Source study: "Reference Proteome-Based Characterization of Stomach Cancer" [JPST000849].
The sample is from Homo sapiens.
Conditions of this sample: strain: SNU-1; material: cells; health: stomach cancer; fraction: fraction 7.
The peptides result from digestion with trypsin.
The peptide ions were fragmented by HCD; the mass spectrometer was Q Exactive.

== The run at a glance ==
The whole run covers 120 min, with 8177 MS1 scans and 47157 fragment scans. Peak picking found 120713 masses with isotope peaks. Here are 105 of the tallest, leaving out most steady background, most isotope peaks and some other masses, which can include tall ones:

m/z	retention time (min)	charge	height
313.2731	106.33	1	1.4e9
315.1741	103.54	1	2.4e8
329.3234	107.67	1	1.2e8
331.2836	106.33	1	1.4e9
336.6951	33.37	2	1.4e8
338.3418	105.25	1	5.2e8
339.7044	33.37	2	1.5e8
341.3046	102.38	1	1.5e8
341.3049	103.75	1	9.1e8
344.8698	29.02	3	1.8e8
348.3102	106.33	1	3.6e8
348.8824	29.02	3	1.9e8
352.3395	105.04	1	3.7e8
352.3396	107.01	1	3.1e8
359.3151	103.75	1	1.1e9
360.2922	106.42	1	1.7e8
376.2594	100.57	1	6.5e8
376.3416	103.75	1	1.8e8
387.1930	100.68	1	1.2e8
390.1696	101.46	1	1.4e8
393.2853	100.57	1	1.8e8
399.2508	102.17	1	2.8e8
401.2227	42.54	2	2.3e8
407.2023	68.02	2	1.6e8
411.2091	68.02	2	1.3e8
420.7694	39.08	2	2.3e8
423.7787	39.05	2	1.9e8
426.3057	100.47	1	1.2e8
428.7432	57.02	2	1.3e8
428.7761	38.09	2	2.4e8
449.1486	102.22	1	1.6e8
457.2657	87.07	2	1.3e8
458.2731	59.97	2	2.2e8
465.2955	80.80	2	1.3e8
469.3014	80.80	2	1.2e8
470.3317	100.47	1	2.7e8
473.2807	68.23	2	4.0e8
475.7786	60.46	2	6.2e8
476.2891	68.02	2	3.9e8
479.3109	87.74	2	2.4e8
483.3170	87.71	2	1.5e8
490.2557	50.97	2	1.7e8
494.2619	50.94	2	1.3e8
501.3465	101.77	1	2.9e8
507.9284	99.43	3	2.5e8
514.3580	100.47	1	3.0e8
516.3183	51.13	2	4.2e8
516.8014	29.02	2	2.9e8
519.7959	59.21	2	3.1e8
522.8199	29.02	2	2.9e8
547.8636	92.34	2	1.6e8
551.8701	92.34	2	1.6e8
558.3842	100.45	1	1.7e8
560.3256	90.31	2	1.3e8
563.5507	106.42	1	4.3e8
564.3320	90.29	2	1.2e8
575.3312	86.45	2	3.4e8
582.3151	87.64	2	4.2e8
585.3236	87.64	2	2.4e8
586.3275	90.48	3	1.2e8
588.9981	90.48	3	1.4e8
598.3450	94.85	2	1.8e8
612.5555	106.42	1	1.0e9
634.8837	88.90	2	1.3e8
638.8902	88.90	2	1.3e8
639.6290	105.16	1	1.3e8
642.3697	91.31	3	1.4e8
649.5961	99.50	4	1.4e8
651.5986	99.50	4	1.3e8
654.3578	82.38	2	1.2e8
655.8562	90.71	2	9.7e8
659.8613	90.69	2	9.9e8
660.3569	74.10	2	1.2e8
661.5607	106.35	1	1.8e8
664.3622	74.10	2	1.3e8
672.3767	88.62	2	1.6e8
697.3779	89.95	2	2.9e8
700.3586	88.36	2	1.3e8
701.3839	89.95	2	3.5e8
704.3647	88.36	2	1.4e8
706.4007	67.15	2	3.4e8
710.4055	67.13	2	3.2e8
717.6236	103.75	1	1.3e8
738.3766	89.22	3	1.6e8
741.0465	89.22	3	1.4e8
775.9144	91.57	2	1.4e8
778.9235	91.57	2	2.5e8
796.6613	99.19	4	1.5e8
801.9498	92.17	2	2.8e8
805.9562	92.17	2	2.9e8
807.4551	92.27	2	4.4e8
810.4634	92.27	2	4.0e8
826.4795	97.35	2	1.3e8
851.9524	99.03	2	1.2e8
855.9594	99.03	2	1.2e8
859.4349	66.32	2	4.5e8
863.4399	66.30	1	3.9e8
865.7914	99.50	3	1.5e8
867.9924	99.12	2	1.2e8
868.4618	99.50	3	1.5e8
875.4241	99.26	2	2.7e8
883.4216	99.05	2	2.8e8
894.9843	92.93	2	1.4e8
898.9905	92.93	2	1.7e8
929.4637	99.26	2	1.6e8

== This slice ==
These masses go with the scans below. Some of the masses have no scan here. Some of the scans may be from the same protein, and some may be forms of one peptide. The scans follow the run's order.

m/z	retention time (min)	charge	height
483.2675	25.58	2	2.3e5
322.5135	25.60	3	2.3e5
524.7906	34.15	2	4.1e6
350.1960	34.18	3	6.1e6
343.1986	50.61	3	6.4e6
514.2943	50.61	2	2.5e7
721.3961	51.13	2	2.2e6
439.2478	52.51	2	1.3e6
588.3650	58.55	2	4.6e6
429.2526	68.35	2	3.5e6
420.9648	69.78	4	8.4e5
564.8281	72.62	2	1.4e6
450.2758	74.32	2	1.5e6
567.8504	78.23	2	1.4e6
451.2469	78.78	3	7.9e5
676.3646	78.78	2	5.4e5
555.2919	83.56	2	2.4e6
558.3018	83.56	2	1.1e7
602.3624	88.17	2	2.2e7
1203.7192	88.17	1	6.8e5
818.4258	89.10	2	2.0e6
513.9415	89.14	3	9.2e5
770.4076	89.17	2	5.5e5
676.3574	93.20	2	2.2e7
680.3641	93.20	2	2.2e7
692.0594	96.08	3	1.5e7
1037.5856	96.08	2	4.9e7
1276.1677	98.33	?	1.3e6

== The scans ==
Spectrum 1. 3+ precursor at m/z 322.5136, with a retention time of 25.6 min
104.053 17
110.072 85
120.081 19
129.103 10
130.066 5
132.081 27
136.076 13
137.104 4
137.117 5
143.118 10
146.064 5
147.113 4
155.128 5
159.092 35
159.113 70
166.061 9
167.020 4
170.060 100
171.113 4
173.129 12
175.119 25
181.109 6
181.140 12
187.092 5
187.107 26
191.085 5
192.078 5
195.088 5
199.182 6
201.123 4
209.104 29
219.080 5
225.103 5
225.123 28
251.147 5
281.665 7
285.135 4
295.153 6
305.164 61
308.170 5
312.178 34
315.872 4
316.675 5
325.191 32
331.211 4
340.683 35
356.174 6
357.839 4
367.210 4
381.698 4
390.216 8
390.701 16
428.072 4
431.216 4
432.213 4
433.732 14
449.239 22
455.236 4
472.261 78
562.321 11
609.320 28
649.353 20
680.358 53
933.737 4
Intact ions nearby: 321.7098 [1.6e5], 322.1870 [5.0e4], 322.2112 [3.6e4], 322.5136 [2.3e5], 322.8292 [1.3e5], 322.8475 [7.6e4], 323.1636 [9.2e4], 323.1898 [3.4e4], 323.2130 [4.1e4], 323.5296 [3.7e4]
Candidate: VSVAHFGSR(+6), 0.99
From: LLGL scribble cell polarity complex component 2 (LLGL2, Q6P1M3)
Interpreted peaks:
110.072 → imm. H
120.081 → imm. F
143.118 → internal VA-CO
159.113 → a2
171.113 → internal VA
181.109 → internal AH-CO
181.140 → y1
187.107 → b2
209.104 → internal AH
251.147 → y2-NH3
285.135 → internal HF
305.164 → y5^2
308.170 → y3-NH3
325.191 → y3
340.683 → y6^2
356.174 → internal AHF
390.216 → y7^2
433.732 → y8^2
455.236 → y4-NH3
472.261 → y4
609.320 → y5
680.358 → y6

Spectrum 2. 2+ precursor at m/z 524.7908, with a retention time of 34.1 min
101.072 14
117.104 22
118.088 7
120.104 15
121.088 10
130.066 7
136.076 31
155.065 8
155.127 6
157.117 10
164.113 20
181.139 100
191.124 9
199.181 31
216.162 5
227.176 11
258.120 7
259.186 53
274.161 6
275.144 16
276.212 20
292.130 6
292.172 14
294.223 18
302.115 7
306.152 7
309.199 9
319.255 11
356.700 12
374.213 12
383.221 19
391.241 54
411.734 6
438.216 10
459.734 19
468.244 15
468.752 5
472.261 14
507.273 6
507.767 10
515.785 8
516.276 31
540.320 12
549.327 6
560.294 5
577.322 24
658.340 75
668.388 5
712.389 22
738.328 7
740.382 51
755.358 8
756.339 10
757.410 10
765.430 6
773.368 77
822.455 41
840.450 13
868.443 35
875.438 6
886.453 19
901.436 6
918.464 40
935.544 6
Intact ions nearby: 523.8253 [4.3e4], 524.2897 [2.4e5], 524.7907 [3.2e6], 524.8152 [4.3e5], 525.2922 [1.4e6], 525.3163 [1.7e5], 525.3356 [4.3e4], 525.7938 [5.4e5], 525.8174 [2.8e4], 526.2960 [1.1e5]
Candidate: IR(+6)DWYQR(+6), 0.99
From: Keratin, type I cytoskeletal 17 (KRT17, Q04695) (or a close relative), a common contaminant
Interpreted peaks:
101.072 → imm. Q
136.076 → imm. Y
164.113 → y1-NH3
181.139 → y1
259.186 → b2-NH3
276.212 → b2
292.130 → internal YQ
292.172 → y2-NH3
302.115 → internal DW
309.199 → y2
374.213 → b3-NH3
391.241 → b3
459.734 → y6-NH3^2
468.244 → y6^2
472.261 → y3
515.785 → precursor-H2O^2
516.276 → precursor-NH3^2
549.327 → a4
560.294 → b4-NH3
577.322 → b4
658.340 → y4
712.389 → a5
740.382 → b5
755.358 → y5-H2O
756.339 → y5-NH3
773.368 → y5
840.450 → a6
868.443 → b6
918.464 → y6-NH3

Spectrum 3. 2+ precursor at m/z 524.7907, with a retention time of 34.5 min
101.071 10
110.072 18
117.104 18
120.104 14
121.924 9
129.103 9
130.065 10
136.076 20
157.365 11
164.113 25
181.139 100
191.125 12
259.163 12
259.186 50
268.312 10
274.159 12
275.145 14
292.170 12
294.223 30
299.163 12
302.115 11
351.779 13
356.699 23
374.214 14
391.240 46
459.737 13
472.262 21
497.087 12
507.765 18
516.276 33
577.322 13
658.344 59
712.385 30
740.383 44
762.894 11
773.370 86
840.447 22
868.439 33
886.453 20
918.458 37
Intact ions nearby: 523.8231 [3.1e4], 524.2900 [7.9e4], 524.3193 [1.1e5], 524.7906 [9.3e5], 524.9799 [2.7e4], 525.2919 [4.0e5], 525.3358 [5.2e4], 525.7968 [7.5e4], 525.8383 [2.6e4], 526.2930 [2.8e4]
Same precursor as scan 2 and at about the same time. The peaks in common include scan 2's b3, b4, b5, b6, y1, y3, y4 and y5.
Candidate: IR(+6)DWYQR(+6), 0.99
From: Keratin, type I cytoskeletal 17 (KRT17, Q04695) (or a close relative), a common contaminant
Interpreted peaks:
101.071 → imm. Q
136.076 → imm. Y
164.113 → y1-NH3
181.139 → y1
259.186 → b2-NH3
292.170 → y2-NH3
302.115 → internal DW
374.214 → b3-NH3
391.240 → b3
459.737 → y6-NH3^2
472.262 → y3
516.276 → precursor-NH3^2
577.322 → b4
658.344 → y4
712.385 → a5
740.383 → b5
773.370 → y5
840.447 → a6
868.439 → b6
918.458 → y6-NH3

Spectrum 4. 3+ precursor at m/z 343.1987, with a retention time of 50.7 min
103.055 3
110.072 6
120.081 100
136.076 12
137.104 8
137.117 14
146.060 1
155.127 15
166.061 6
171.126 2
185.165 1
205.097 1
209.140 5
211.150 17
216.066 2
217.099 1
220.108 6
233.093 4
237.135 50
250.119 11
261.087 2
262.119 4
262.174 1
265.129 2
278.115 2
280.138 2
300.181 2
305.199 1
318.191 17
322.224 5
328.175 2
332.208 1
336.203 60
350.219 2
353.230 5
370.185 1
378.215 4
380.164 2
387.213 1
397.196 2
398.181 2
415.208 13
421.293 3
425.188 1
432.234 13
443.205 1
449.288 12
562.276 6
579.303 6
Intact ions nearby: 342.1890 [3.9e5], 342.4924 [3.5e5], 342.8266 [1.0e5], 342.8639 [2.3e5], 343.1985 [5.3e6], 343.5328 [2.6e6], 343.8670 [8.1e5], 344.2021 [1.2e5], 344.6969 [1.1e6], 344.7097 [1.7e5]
Candidate: VHVIFNYK(+8), 0.99
From: Calreticulin (CALR, P27797)
Interpreted peaks:
110.072 → imm. H
120.081 → imm. F
136.076 → imm. Y
137.117 → y1-H2O
155.127 → y1
209.140 → a2
237.135 → b2
250.119 → internal NY-CO
262.119 → internal FN
278.115 → internal NY
300.181 → y2-H2O
318.191 → y2
336.203 → b3
350.219 → internal HVI
415.208 → y3-NH3
421.293 → a4
432.234 → y3
449.288 → b4
562.276 → y4-NH3
579.303 → y4

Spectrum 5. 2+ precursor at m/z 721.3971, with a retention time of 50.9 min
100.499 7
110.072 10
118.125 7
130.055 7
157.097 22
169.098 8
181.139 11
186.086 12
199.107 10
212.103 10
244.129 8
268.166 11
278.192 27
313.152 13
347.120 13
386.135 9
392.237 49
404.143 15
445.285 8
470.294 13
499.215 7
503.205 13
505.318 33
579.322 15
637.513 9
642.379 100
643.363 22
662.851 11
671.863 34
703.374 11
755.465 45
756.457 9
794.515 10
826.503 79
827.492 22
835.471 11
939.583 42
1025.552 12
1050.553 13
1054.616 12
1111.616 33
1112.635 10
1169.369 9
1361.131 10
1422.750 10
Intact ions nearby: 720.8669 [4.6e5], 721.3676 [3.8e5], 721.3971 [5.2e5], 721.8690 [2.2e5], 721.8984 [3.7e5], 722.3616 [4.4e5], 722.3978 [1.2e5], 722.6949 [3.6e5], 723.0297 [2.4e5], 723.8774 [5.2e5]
Candidate: VGSSGDIALHINPR(+6), 0.99
From: Galectin-4 (LGALS4, P56470)
Interpreted peaks:
110.072 → imm. H
157.097 → b2
181.139 → y1
212.103 → internal NP
244.129 → b3
278.192 → y2
313.152 → b4-H2O
347.120 → internal SSGD
392.237 → y3
470.294 → y8^2
503.205 → b6
505.318 → y4
642.379 → y5
643.363 → y12^2
662.851 → y13-H2O^2
671.863 → y13^2
755.465 → y6
826.503 → y7
939.583 → y8
1050.553 → b11
1054.616 → y9
1111.616 → y10

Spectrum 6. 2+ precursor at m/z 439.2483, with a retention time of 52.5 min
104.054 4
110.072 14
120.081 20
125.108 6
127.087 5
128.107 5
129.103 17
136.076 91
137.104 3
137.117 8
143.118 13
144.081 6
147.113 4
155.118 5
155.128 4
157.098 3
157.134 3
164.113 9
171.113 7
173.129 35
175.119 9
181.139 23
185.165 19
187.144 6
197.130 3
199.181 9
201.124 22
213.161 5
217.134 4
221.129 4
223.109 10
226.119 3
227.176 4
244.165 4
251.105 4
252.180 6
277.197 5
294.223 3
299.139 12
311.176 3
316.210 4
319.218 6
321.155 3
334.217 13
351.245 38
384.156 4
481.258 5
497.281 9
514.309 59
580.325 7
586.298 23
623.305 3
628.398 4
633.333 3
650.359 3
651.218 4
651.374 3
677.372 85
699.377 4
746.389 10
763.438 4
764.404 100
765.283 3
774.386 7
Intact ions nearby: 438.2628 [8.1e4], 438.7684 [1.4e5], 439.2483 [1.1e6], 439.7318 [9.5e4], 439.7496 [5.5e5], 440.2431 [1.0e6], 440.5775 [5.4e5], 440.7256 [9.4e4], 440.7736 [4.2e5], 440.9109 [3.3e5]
Candidate: LSYYGLR(+6), 0.99
From: DNA topoisomerase 2-beta (TOP2B, Q02880)
Interpreted peaks:
136.076 → imm. Y
143.118 → internal GL-CO
164.113 → y1-NH3
171.113 → internal GL
173.129 → a2
181.139 → y1
201.124 → b2
223.109 → internal SY-CO
251.105 → internal SY
277.197 → y2-NH3
294.223 → y2
334.217 → y3-NH3
351.245 → y3
384.156 → internal YYG
497.281 → y4-NH3
514.309 → y4
677.372 → y5
746.389 → y6-H2O
764.404 → y6

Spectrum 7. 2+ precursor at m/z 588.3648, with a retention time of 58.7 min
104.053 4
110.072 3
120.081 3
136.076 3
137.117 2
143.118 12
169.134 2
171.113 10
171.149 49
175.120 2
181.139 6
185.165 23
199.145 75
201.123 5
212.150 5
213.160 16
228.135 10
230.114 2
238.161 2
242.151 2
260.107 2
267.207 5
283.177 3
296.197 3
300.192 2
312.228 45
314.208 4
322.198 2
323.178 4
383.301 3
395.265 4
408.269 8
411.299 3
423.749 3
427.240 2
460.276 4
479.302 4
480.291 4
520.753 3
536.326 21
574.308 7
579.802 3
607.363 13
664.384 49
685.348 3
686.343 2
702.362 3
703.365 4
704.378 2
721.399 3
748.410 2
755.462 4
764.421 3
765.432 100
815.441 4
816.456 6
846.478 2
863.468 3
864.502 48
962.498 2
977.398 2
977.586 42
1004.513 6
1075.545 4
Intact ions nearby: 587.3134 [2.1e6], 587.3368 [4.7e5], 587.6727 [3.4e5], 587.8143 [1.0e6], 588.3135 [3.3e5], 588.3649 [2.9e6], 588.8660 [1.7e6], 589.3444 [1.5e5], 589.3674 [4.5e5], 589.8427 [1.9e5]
Candidate: VVLVTGAGAGLGR(+6), 0.99
From: Peroxisomal multifunctional enzyme type 2 (HSD17B4, P51659)
Interpreted peaks:
143.118 → internal GL-CO
171.113 → internal GL
171.149 → a2
181.139 → y1
185.165 → internal VL-CO
199.145 → b2
201.123 → internal VT
213.160 → internal VL
228.135 → internal GLG
230.114 → internal TGA
238.161 → y2
242.151 → internal AGL
296.197 → internal LVT-H2O
312.228 → b3
314.208 → internal LVT
383.301 → a4
408.269 → y4
411.299 → b4
423.749 → y10-H2O^2
479.302 → y5
480.291 → y11-H2O^2
536.326 → y6
607.363 → y7
664.384 → y8
748.410 → y9-NH3
765.432 → y9
864.502 → y10
977.586 → y11

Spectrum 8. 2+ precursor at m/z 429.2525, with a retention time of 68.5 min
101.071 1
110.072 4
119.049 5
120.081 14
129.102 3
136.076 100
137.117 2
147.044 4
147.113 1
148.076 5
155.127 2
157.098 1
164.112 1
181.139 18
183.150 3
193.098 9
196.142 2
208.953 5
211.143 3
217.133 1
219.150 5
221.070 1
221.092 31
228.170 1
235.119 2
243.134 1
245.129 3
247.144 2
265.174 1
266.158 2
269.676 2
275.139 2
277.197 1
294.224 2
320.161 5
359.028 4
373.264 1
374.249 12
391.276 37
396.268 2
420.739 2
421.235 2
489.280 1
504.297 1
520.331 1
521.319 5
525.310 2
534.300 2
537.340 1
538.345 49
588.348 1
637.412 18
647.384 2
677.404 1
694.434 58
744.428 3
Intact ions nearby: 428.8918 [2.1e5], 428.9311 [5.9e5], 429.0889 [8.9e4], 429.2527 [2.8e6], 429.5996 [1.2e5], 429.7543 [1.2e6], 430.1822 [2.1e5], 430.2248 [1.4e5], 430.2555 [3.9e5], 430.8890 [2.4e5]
Candidate: YGVFPLR(+6), 0.99
From: DNA topoisomerase 2-beta (TOP2B, Q02880) (or a close relative)
Interpreted peaks:
120.081 → imm. F
129.102 → internal GV-CO
136.076 → imm. Y
157.098 → internal GV
164.112 → y1-NH3
181.139 → y1
183.150 → internal PL-CO
193.098 → a2
211.143 → internal PL
217.133 → internal FP-CO
219.150 → internal VF-CO
221.092 → b2
245.129 → internal FP
247.144 → internal VF
269.676 → y4^2
277.197 → y2-NH3
294.224 → y2
320.161 → b3
373.264 → y3-H2O
374.249 → y3-NH3
391.276 → y3
420.739 → precursor-NH3^2
520.331 → y4-H2O
521.319 → y4-NH3
538.345 → y4
637.412 → y5
677.404 → y6-NH3
694.434 → y6

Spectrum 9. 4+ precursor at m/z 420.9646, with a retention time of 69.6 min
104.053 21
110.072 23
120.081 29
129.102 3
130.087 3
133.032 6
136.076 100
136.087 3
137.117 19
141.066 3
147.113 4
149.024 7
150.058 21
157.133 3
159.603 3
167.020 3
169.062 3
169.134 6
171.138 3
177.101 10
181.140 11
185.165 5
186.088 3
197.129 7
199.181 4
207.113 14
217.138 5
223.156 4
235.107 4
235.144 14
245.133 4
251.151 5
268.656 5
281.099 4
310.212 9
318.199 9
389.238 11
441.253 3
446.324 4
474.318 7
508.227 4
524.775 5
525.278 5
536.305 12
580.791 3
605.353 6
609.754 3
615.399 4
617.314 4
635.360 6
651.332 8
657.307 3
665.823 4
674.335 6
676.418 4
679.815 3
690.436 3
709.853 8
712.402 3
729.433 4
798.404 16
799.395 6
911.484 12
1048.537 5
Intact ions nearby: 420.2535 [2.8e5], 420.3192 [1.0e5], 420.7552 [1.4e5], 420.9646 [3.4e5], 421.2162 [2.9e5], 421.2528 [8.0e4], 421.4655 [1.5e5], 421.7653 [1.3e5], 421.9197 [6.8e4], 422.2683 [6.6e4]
Candidate: VYANGQHLFDFAHR(+6), 0.99
From: Galectin-4 (LGALS4, P56470)
Interpreted peaks:
110.072 → imm. H
120.081 → imm. F
136.076 → imm. Y
159.603 → y2^2
181.140 → y1
186.088 → internal AN
207.113 → internal YA-CO
223.156 → internal HL-CO
235.107 → internal YA
235.144 → a2
245.133 → b2-H2O
251.151 → internal HL
268.656 → y4^2
318.199 → y2
389.238 → y3
524.775 → y8^2
525.278 → y8^2 M+1
536.305 → y4
617.314 → y10^2
651.332 → y5
665.823 → y11-NH3^2
674.335 → y11^2
709.853 → y12^2
798.404 → y6
911.484 → y7
1048.537 → y8

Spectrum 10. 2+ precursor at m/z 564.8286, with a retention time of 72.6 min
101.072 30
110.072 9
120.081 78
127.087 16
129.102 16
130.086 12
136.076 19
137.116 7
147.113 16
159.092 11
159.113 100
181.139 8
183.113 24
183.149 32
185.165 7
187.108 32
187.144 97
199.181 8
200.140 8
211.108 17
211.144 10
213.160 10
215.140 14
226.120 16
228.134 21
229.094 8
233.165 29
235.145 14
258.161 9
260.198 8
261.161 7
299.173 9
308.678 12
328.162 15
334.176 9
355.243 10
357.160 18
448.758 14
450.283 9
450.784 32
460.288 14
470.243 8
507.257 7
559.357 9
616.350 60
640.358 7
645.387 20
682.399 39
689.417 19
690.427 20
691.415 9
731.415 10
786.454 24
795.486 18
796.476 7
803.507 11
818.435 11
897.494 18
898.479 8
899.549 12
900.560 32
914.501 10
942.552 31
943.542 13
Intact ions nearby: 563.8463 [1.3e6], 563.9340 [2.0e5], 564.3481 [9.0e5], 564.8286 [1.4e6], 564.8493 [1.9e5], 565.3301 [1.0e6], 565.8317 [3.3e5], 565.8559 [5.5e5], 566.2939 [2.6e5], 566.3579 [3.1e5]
Candidate: SVFINNVLSK(+8), 0.50
From: Protein ELYS (AHCTF1, Q8WYP5), if the peptide is right
Interpreted peaks:
120.081 → imm. F
137.116 → y1-H2O
159.113 → a2
187.108 → b2
328.162 → internal NNV
334.176 → b3
355.243 → y3
682.399 → y6
795.486 → y7
942.552 → y8

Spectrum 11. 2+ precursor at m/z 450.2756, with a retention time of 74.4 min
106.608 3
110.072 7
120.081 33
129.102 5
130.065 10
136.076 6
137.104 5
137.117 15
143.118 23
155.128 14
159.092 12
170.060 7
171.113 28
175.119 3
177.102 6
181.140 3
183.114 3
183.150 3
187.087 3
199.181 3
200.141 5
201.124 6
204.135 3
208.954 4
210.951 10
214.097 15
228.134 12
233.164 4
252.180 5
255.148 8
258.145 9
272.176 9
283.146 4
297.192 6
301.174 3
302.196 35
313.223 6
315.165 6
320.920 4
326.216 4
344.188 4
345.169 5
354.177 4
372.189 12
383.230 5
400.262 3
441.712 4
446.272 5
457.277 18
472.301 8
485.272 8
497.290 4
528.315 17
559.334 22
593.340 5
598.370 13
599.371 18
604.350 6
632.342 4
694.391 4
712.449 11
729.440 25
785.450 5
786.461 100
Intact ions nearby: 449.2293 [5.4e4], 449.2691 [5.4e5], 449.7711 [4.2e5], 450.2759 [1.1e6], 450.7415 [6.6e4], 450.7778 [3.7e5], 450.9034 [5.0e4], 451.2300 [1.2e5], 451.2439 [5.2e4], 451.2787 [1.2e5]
Candidate: IGGISGIFK(+8), 0.99
From: Lariat debranching enzyme (DBR1, Q9UK59)
Interpreted peaks:
120.081 → imm. F
137.117 → y1-H2O
143.118 → a2
155.128 → y1
171.113 → b2
183.114 → internal IS-H2O
200.141 → a3
201.124 → internal IS
228.134 → b3
258.145 → internal GIS
302.196 → y2
315.165 → internal GGIS
457.277 → a6
472.301 → y4
485.272 → b6
559.334 → y5
729.440 → y7
786.461 → y8

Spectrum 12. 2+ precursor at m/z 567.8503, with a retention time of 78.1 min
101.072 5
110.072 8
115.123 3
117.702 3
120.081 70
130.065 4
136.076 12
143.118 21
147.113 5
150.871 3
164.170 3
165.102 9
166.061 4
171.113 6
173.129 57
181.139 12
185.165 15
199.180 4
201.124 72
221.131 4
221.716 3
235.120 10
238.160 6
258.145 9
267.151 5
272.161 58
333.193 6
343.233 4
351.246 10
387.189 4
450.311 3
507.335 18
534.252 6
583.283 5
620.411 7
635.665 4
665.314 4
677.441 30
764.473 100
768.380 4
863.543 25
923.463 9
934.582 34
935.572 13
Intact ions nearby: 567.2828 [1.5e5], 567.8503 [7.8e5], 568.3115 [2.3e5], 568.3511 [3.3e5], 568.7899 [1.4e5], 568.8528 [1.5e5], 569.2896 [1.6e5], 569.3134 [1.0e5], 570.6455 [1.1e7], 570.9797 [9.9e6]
Candidate: SLAVSGLGVIGR(+6), 0.99
From: DNA topoisomerase 2-beta (TOP2B, Q02880)
Interpreted peaks:
143.118 → internal AV-CO
171.113 → internal AV
173.129 → a2
181.139 → y1
201.124 → b2
238.160 → y2
258.145 → internal AVS
272.161 → b3
351.246 → y3
450.311 → y4
507.335 → y5
677.441 → y7
764.473 → y8
863.543 → y9
934.582 → y10

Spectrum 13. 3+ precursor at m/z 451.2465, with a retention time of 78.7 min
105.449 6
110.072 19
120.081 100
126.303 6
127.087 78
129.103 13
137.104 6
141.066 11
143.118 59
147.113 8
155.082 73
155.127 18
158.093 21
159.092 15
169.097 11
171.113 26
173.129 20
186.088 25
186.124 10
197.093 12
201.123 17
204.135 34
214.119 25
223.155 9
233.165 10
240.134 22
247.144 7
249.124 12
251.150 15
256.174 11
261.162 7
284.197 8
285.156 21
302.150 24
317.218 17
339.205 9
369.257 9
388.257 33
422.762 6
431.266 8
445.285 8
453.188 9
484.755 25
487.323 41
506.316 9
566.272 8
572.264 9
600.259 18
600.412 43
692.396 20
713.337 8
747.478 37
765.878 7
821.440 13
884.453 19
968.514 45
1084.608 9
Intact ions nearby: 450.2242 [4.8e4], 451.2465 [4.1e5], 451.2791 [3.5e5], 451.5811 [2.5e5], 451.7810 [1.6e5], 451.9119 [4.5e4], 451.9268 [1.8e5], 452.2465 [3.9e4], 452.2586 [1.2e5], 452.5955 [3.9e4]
Candidate: VNAVFEWHITK(+8), 0.99
From: Peroxisomal multifunctional enzyme type 2 (HSD17B4, P51659)
Interpreted peaks:
110.072 → imm. H
120.081 → imm. F
155.127 → y1
159.092 → imm. W
186.124 → a2
197.093 → b2-NH3
214.119 → b2
256.174 → y2
285.156 → b3
369.257 → y3
453.188 → internal EWH
484.755 → y7^2
506.316 → y4
566.272 → internal EWHI
600.259 → internal FEWH
692.396 → y5
821.440 → y6
968.514 → y7

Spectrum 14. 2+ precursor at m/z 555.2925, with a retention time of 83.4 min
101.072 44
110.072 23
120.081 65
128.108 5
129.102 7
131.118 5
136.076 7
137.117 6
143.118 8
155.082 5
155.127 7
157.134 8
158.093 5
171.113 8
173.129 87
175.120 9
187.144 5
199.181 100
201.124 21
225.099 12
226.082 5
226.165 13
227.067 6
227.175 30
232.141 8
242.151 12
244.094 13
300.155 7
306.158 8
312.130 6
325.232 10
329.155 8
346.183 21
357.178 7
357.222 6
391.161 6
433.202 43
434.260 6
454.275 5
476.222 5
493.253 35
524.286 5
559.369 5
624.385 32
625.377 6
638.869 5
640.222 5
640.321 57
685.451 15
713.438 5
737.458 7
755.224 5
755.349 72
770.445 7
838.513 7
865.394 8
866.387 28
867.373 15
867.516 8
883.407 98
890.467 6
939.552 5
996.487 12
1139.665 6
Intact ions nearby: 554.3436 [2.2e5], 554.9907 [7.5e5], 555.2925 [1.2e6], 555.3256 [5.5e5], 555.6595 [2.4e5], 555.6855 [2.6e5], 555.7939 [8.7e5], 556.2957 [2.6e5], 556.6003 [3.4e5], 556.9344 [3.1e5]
Candidate: LLQDFFNGR, 0.99
From: Heat shock 70 kDa protein 1A (HSPA1A, P0DMV8)
Interpreted peaks:
101.072 → imm. Q
120.081 → imm. F
158.093 → y1-NH3
175.120 → y1
199.181 → a2
227.175 → b2
232.141 → y2
242.151 → internal LQ
244.094 → internal QD
329.155 → y3-NH3
346.183 → y3
357.178 → internal LQD
391.161 → internal QDF
433.202 → y7-H2O^2
476.222 → y4-NH3
493.253 → y4
640.321 → y5
755.349 → y6
865.394 → y7-H2O
866.387 → y7-NH3
883.407 → y7
996.487 → y8

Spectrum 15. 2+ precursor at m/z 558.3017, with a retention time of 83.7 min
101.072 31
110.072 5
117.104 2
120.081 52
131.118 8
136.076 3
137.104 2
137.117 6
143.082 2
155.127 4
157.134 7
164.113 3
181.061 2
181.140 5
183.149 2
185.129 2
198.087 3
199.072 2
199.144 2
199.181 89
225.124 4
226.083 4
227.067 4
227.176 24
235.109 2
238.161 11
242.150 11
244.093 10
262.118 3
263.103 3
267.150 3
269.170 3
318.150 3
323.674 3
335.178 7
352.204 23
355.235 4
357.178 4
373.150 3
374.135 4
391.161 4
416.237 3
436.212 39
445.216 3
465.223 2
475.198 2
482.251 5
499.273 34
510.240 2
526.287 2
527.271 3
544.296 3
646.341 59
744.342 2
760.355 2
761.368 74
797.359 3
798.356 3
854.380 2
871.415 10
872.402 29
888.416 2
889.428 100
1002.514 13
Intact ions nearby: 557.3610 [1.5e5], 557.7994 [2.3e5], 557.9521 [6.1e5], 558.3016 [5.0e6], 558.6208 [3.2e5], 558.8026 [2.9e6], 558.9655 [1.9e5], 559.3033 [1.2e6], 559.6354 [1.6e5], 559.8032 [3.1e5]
Compared with scan 14, the neutral mass is about 6.02 Da heavier. Shared peaks include that scan's b2. Moved by the same mass: that scan's y1 to 181.140, y2 to 238.161, y3 to 352.204, y4 to 499.273, y5 to 646.341.
Candidate: LLQDFFNGR(+6), 0.99
From: Heat shock 70 kDa protein 1A (HSPA1A, P0DMV8)
Interpreted peaks:
101.072 → imm. Q
120.081 → imm. F
164.113 → y1-NH3
181.140 → y1
199.181 → a2
227.176 → b2
235.109 → internal DF-CO
238.161 → y2
242.150 → internal LQ
244.093 → internal QD
262.118 → internal FN
263.103 → internal DF
323.674 → y5^2
335.178 → y3-NH3
352.204 → y3
355.235 → b3
357.178 → internal LQD
391.161 → internal QDF
436.212 → y7-H2O^2
445.216 → y7^2
482.251 → y4-NH3
499.273 → y4
646.341 → y5
744.342 → y6-NH3
761.368 → y6
871.415 → y7-H2O
872.402 → y7-NH3
889.428 → y7
1002.514 → y8

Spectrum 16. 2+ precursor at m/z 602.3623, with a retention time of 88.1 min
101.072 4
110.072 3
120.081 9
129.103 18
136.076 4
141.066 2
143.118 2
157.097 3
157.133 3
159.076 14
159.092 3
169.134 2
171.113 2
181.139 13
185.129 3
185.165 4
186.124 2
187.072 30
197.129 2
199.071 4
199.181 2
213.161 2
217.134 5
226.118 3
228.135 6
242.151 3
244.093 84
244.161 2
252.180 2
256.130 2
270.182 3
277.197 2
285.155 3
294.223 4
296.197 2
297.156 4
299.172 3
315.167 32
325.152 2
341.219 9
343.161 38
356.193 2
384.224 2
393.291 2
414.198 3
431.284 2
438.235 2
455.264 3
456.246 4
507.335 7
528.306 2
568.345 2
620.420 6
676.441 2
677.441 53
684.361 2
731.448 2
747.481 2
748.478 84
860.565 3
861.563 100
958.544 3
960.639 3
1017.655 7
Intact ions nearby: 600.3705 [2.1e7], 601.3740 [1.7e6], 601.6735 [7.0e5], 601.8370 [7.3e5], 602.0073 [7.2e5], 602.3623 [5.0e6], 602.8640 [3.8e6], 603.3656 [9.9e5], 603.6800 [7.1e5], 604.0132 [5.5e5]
Candidate: DAGVIAGLNVLR(+6), 0.99
From: Heat shock 70 kDa protein 1A (HSPA1A, P0DMV8) (or a close relative)
Interpreted peaks:
129.103 → internal GV-CO
143.118 → internal GL-CO
157.097 → internal GV
157.133 → internal IA-CO
159.076 → a2
171.113 → internal GL
181.139 → y1
185.129 → internal IA
185.165 → internal VI-CO
187.072 → b2
213.161 → internal VI
228.135 → internal LN
242.151 → internal IAG
244.093 → b3
270.182 → internal GVI
277.197 → y2-NH3
285.155 → internal GLN
294.223 → y2
315.167 → a4
325.152 → b4-H2O
341.219 → internal AGVI
343.161 → b4
356.193 → internal AGLN
384.224 → internal GLNV
393.291 → y3
431.284 → y8^2
438.235 → b5-H2O
456.246 → b5
507.335 → y4
620.420 → y5
677.441 → y6
731.448 → y7-NH3
748.478 → y7
861.563 → y8
960.639 → y9
1017.655 → y10

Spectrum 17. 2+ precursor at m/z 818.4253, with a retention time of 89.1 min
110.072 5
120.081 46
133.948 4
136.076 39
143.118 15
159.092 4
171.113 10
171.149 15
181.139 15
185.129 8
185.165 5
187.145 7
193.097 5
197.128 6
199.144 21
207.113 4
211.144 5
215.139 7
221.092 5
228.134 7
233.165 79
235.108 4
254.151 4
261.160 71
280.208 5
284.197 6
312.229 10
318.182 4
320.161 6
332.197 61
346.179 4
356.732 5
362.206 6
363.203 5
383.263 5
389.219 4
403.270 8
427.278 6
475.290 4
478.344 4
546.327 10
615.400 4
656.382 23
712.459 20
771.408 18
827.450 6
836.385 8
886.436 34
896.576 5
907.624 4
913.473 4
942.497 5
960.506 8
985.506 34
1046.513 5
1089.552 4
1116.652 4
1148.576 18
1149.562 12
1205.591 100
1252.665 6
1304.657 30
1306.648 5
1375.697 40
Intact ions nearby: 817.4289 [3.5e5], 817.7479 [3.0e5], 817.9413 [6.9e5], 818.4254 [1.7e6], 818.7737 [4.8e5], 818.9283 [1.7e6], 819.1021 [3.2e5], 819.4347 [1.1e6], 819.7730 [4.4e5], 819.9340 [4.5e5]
Candidate: FIAVGYVDDTQFVR(+6), 0.99
From: HLA class I histocompatibility antigen, A alpha chain (HLA-A, P04439)
Interpreted peaks:
120.081 → imm. F
136.076 → imm. Y
143.118 → internal AV-CO
171.113 → internal AV
181.139 → y1
185.129 → internal IA
193.097 → internal GY-CO
221.092 → internal GY
228.134 → internal AVG
233.165 → a2
261.160 → b2
280.208 → y2
284.197 → internal IAV
320.161 → internal VGY
332.197 → b3
427.278 → y3
656.382 → y5
771.408 → y6
886.436 → y7
985.506 → y8
1148.576 → y9
1205.591 → y10
1304.657 → y11
1375.697 → y12

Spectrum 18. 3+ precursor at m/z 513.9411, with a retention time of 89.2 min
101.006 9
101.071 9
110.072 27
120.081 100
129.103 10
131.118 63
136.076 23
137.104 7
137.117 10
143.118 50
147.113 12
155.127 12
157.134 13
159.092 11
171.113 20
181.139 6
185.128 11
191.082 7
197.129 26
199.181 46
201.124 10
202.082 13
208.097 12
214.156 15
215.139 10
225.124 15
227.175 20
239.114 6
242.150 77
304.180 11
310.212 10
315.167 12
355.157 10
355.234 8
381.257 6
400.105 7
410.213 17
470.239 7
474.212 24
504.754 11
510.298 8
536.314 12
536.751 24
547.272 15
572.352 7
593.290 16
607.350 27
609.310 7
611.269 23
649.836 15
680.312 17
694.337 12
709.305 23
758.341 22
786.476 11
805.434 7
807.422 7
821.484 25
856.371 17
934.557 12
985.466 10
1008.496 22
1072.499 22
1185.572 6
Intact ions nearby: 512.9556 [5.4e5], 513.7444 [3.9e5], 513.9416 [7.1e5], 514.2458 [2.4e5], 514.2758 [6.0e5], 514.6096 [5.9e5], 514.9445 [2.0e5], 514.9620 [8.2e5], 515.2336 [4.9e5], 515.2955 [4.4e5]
Candidate: LQLLSNLFHGM(ox)DK(+8), 0.99
From: Eukaryotic translation initiation factor 3 subunit M (EIF3M, Q7L2H7)
Interpreted peaks:
101.071 → imm. Q
110.072 → imm. H
120.081 → imm. F
137.117 → y1-H2O
155.127 → y1
214.156 → a2
225.124 → b2-NH3
242.150 → b2
315.167 → internal LSN
355.234 → b3
410.213 → y4-CH4SO
474.212 → y4
504.754 → y9-CH4SO^2
536.751 → y9^2
547.272 → y5-CH4SO
593.290 → y10^2
611.269 → y5
649.836 → y11^2
694.337 → y6-CH4SO
758.341 → y6
807.422 → y7-CH4SO
985.466 → y8
1008.496 → y9-CH4SO
1072.499 → y9
1185.572 → y10

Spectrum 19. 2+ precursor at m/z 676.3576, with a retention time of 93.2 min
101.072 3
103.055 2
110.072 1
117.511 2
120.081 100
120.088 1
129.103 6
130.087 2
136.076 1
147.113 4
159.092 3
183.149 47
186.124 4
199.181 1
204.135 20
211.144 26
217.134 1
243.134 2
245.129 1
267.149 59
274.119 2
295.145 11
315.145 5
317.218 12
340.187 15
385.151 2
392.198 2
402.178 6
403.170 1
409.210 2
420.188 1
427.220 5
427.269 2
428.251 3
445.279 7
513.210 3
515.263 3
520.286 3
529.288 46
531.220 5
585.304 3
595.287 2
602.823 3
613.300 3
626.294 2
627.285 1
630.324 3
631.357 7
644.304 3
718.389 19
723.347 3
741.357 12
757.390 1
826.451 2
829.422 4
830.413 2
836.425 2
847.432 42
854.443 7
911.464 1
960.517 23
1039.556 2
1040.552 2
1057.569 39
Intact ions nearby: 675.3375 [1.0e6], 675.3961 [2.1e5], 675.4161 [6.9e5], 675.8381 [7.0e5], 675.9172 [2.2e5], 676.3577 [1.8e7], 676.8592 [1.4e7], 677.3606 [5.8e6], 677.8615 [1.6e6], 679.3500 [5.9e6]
Candidate: FFPLESWQIGK, 0.99
From: D-dopachrome decarboxylase (DDT, P30046)
Interpreted peaks:
101.072 → imm. Q
120.081 → imm. F
129.103 → y1-H2O
130.087 → y1-NH3
147.113 → y1
159.092 → imm. W
183.149 → internal PL-CO
186.124 → y2-H2O
204.135 → y2
211.144 → internal PL
217.134 → internal FP-CO
243.134 → internal LE
245.129 → internal FP
267.149 → a2
274.119 → internal SW
295.145 → b2
315.145 → internal WQ
317.218 → y3
340.187 → internal PLE
392.198 → b3
402.178 → internal SWQ
427.220 → internal PLES
427.269 → y4-H2O
428.251 → y4-NH3
445.279 → y4
515.263 → internal SWQI
520.286 → y9-H2O^2
529.288 → y9^2
531.220 → internal ESWQ
602.823 → y10^2
613.300 → internal PLESW
631.357 → y5
718.389 → y6
741.357 → internal PLESWQ
829.422 → y7-H2O
830.413 → y7-NH3
847.432 → y7
960.517 → y8
1039.556 → y9-H2O
1040.552 → y9-NH3
1057.569 → y9

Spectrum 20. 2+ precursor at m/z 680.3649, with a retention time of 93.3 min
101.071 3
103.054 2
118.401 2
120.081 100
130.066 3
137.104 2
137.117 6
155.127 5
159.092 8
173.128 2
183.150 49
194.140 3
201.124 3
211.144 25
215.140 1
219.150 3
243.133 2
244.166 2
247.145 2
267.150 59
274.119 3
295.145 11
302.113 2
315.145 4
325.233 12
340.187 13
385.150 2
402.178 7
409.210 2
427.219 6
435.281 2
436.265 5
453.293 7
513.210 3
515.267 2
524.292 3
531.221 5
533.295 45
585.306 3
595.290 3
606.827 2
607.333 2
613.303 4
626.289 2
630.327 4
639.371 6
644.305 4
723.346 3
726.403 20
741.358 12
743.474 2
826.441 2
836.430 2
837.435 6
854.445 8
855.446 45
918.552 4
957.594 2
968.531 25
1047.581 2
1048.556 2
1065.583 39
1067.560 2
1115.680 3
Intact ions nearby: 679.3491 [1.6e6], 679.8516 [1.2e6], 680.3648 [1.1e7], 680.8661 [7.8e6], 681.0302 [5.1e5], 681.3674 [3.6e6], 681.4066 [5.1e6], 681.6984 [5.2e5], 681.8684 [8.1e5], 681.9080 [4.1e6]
Relative to scan 19, the neutral mass is about 8.01 Da heavier. Shared peaks include scan 19's b2. Shifted by that mass: that scan's y1 to 155.127, y3 to 325.233, y4 to 453.293, y5 to 639.371, y6 to 726.403.
Candidate: FFPLESWQIGK(+8), 0.99
From: D-dopachrome decarboxylase (DDT, P30046)
Interpreted peaks:
101.071 → imm. Q
120.081 → imm. F
137.117 → y1-H2O
155.127 → y1
159.092 → imm. W
183.150 → internal PL-CO
194.140 → y2-H2O
211.144 → internal PL
215.140 → internal LE-CO
243.133 → internal LE
267.150 → a2
274.119 → internal SW
295.145 → b2
315.145 → internal WQ
325.233 → y3
340.187 → internal PLE
402.178 → internal SWQ
427.219 → internal PLES
435.281 → y4-H2O
436.265 → y4-NH3
453.293 → y4
524.292 → y9-H2O^2
531.221 → internal ESWQ
533.295 → y9^2
606.827 → y10^2
607.333 → y10^2 M+1
613.303 → internal PLESW
639.371 → y5
726.403 → y6
741.358 → internal PLESWQ
837.435 → y7-H2O
855.446 → y7
968.531 → y8
1047.581 → y9-H2O
1048.556 → y9-NH3
1065.583 → y9

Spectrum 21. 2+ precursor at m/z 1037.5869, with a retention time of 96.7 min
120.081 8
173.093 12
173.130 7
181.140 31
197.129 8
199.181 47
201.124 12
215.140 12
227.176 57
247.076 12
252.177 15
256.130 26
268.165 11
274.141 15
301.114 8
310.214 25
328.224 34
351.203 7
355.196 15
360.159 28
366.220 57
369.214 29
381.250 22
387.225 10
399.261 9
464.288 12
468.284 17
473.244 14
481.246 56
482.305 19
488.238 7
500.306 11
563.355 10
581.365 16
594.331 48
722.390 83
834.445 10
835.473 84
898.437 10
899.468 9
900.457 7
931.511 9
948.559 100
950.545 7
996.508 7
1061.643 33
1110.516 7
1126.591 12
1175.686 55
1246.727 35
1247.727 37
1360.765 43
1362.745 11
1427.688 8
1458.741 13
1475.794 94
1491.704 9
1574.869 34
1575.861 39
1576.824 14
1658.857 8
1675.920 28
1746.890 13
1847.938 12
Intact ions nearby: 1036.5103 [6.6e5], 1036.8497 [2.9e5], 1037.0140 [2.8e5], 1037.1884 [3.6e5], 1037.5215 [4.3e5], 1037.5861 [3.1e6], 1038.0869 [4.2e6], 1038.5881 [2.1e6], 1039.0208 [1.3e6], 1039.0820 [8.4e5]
Candidate: ILTATVDNANILLQIDNAR(+6), 0.99
From: Keratin, type I cytoskeletal 17 (KRT17, Q04695) (or a close relative), a common contaminant
Interpreted peaks:
173.093 → internal TA
173.130 → internal TV-CO
181.140 → y1
197.129 → internal LT-H2O
199.181 → a2
201.124 → internal TV
215.140 → internal LT
227.176 → b2
252.177 → y2
256.130 → internal TAT-H2O
274.141 → internal TAT
301.114 → internal DNA
310.214 → b3-H2O
328.224 → b3
366.220 → y3
381.250 → b4-H2O
387.225 → internal LTAT
399.261 → b4
481.246 → y4
500.306 → b5
581.365 → b6-H2O
594.331 → y5
722.390 → y6
835.473 → y7
948.559 → y8
996.508 → b10-NH3
1061.643 → y9
1175.686 → y10
1246.727 → y11
1247.727 → y11 M+1
1360.765 → y12
1475.794 → y13
1574.869 → y14
1575.861 → y14 M+1
1675.920 → y15

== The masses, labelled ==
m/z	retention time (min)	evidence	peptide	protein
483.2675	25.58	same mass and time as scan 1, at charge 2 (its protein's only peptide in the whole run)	VSVAHFGSR(+6)	LLGL2 (rests on one peptide)
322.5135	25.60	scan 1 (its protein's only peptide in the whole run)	VSVAHFGSR(+6)	LLGL2 (rests on one peptide)
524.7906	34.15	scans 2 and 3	IR(+6)DWYQR(+6)	KRT17 (or a close relative), a contaminant
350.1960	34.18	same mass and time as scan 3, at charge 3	IR(+6)DWYQR(+6)	KRT17 (or a close relative), a contaminant
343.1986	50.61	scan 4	VHVIFNYK(+8)	CALR
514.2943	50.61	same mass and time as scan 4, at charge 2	VHVIFNYK(+8)	CALR
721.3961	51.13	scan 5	VGSSGDIALHINPR(+6)	LGALS4
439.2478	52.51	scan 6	LSYYGLR(+6)	TOP2B
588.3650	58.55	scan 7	VVLVTGAGAGLGR(+6)	HSD17B4
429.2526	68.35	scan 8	YGVFPLR(+6)	TOP2B (or a close relative)
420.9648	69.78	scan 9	VYANGQHLFDFAHR(+6)	LGALS4
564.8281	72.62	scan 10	SVFINNVLSK(+8) (only a guess)	AHCTF1, if the peptide is right
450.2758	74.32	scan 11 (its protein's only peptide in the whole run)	IGGISGIFK(+8)	DBR1 (rests on one peptide)
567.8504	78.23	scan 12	SLAVSGLGVIGR(+6)	TOP2B
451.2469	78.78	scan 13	VNAVFEWHITK(+8)	HSD17B4
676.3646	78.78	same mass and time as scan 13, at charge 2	VNAVFEWHITK(+8)	HSD17B4
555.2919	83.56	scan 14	LLQDFFNGR	HSPA1A
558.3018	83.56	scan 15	LLQDFFNGR(+6)	HSPA1A
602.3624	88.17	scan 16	DAGVIAGLNVLR(+6)	HSPA1A (or a close relative)
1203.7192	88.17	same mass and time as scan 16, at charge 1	DAGVIAGLNVLR(+6)	HSPA1A (or a close relative)
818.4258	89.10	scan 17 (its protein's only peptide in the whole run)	FIAVGYVDDTQFVR(+6)	HLA-A (rests on one peptide)
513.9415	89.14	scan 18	LQLLSNLFHGM(ox)DK(+8)	EIF3M
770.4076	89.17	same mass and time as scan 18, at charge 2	LQLLSNLFHGM(ox)DK(+8)	EIF3M
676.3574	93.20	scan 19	FFPLESWQIGK	DDT
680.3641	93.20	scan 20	FFPLESWQIGK(+8)	DDT
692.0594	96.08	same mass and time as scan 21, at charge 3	ILTATVDNANILLQIDNAR(+6)	KRT17 (or a close relative), a contaminant
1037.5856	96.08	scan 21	ILTATVDNANILLQIDNAR(+6)	KRT17 (or a close relative), a contaminant
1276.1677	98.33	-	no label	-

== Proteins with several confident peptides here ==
- Scans 2, 3 and 21: 2 peptides of Keratin, type I cytoskeletal 17 (KRT17, Q04695), a common contaminant. These scans cover residues 116-122 and 145-163 of its 432 residues. 1 of the peptides could also come from a close relative.
- Scans 5 and 9: 2 peptides of Galectin-4 (LGALS4, P56470). These scans cover residues 227-240 and 287-300 of its 323 residues.
- Scans 6, 8 and 12: 3 peptides of DNA topoisomerase 2-beta (TOP2B, Q02880). These scans cover residues 488-499, 502-508 and 1048-1054 of its 1626 residues. 1 of the peptides could also come from a close relative.
- Scans 7 and 13: 2 peptides of Peroxisomal multifunctional enzyme type 2 (HSD17B4, P51659). These scans cover residues 11-23 and 646-656 of its 736 residues.
- Scans 14, 15 and 16: 2 peptides of Heat shock 70 kDa protein 1A (HSPA1A, P0DMV8). These scans cover residues 160-171 and 349-357 of its 641 residues. 1 of the peptides could also come from a close relative.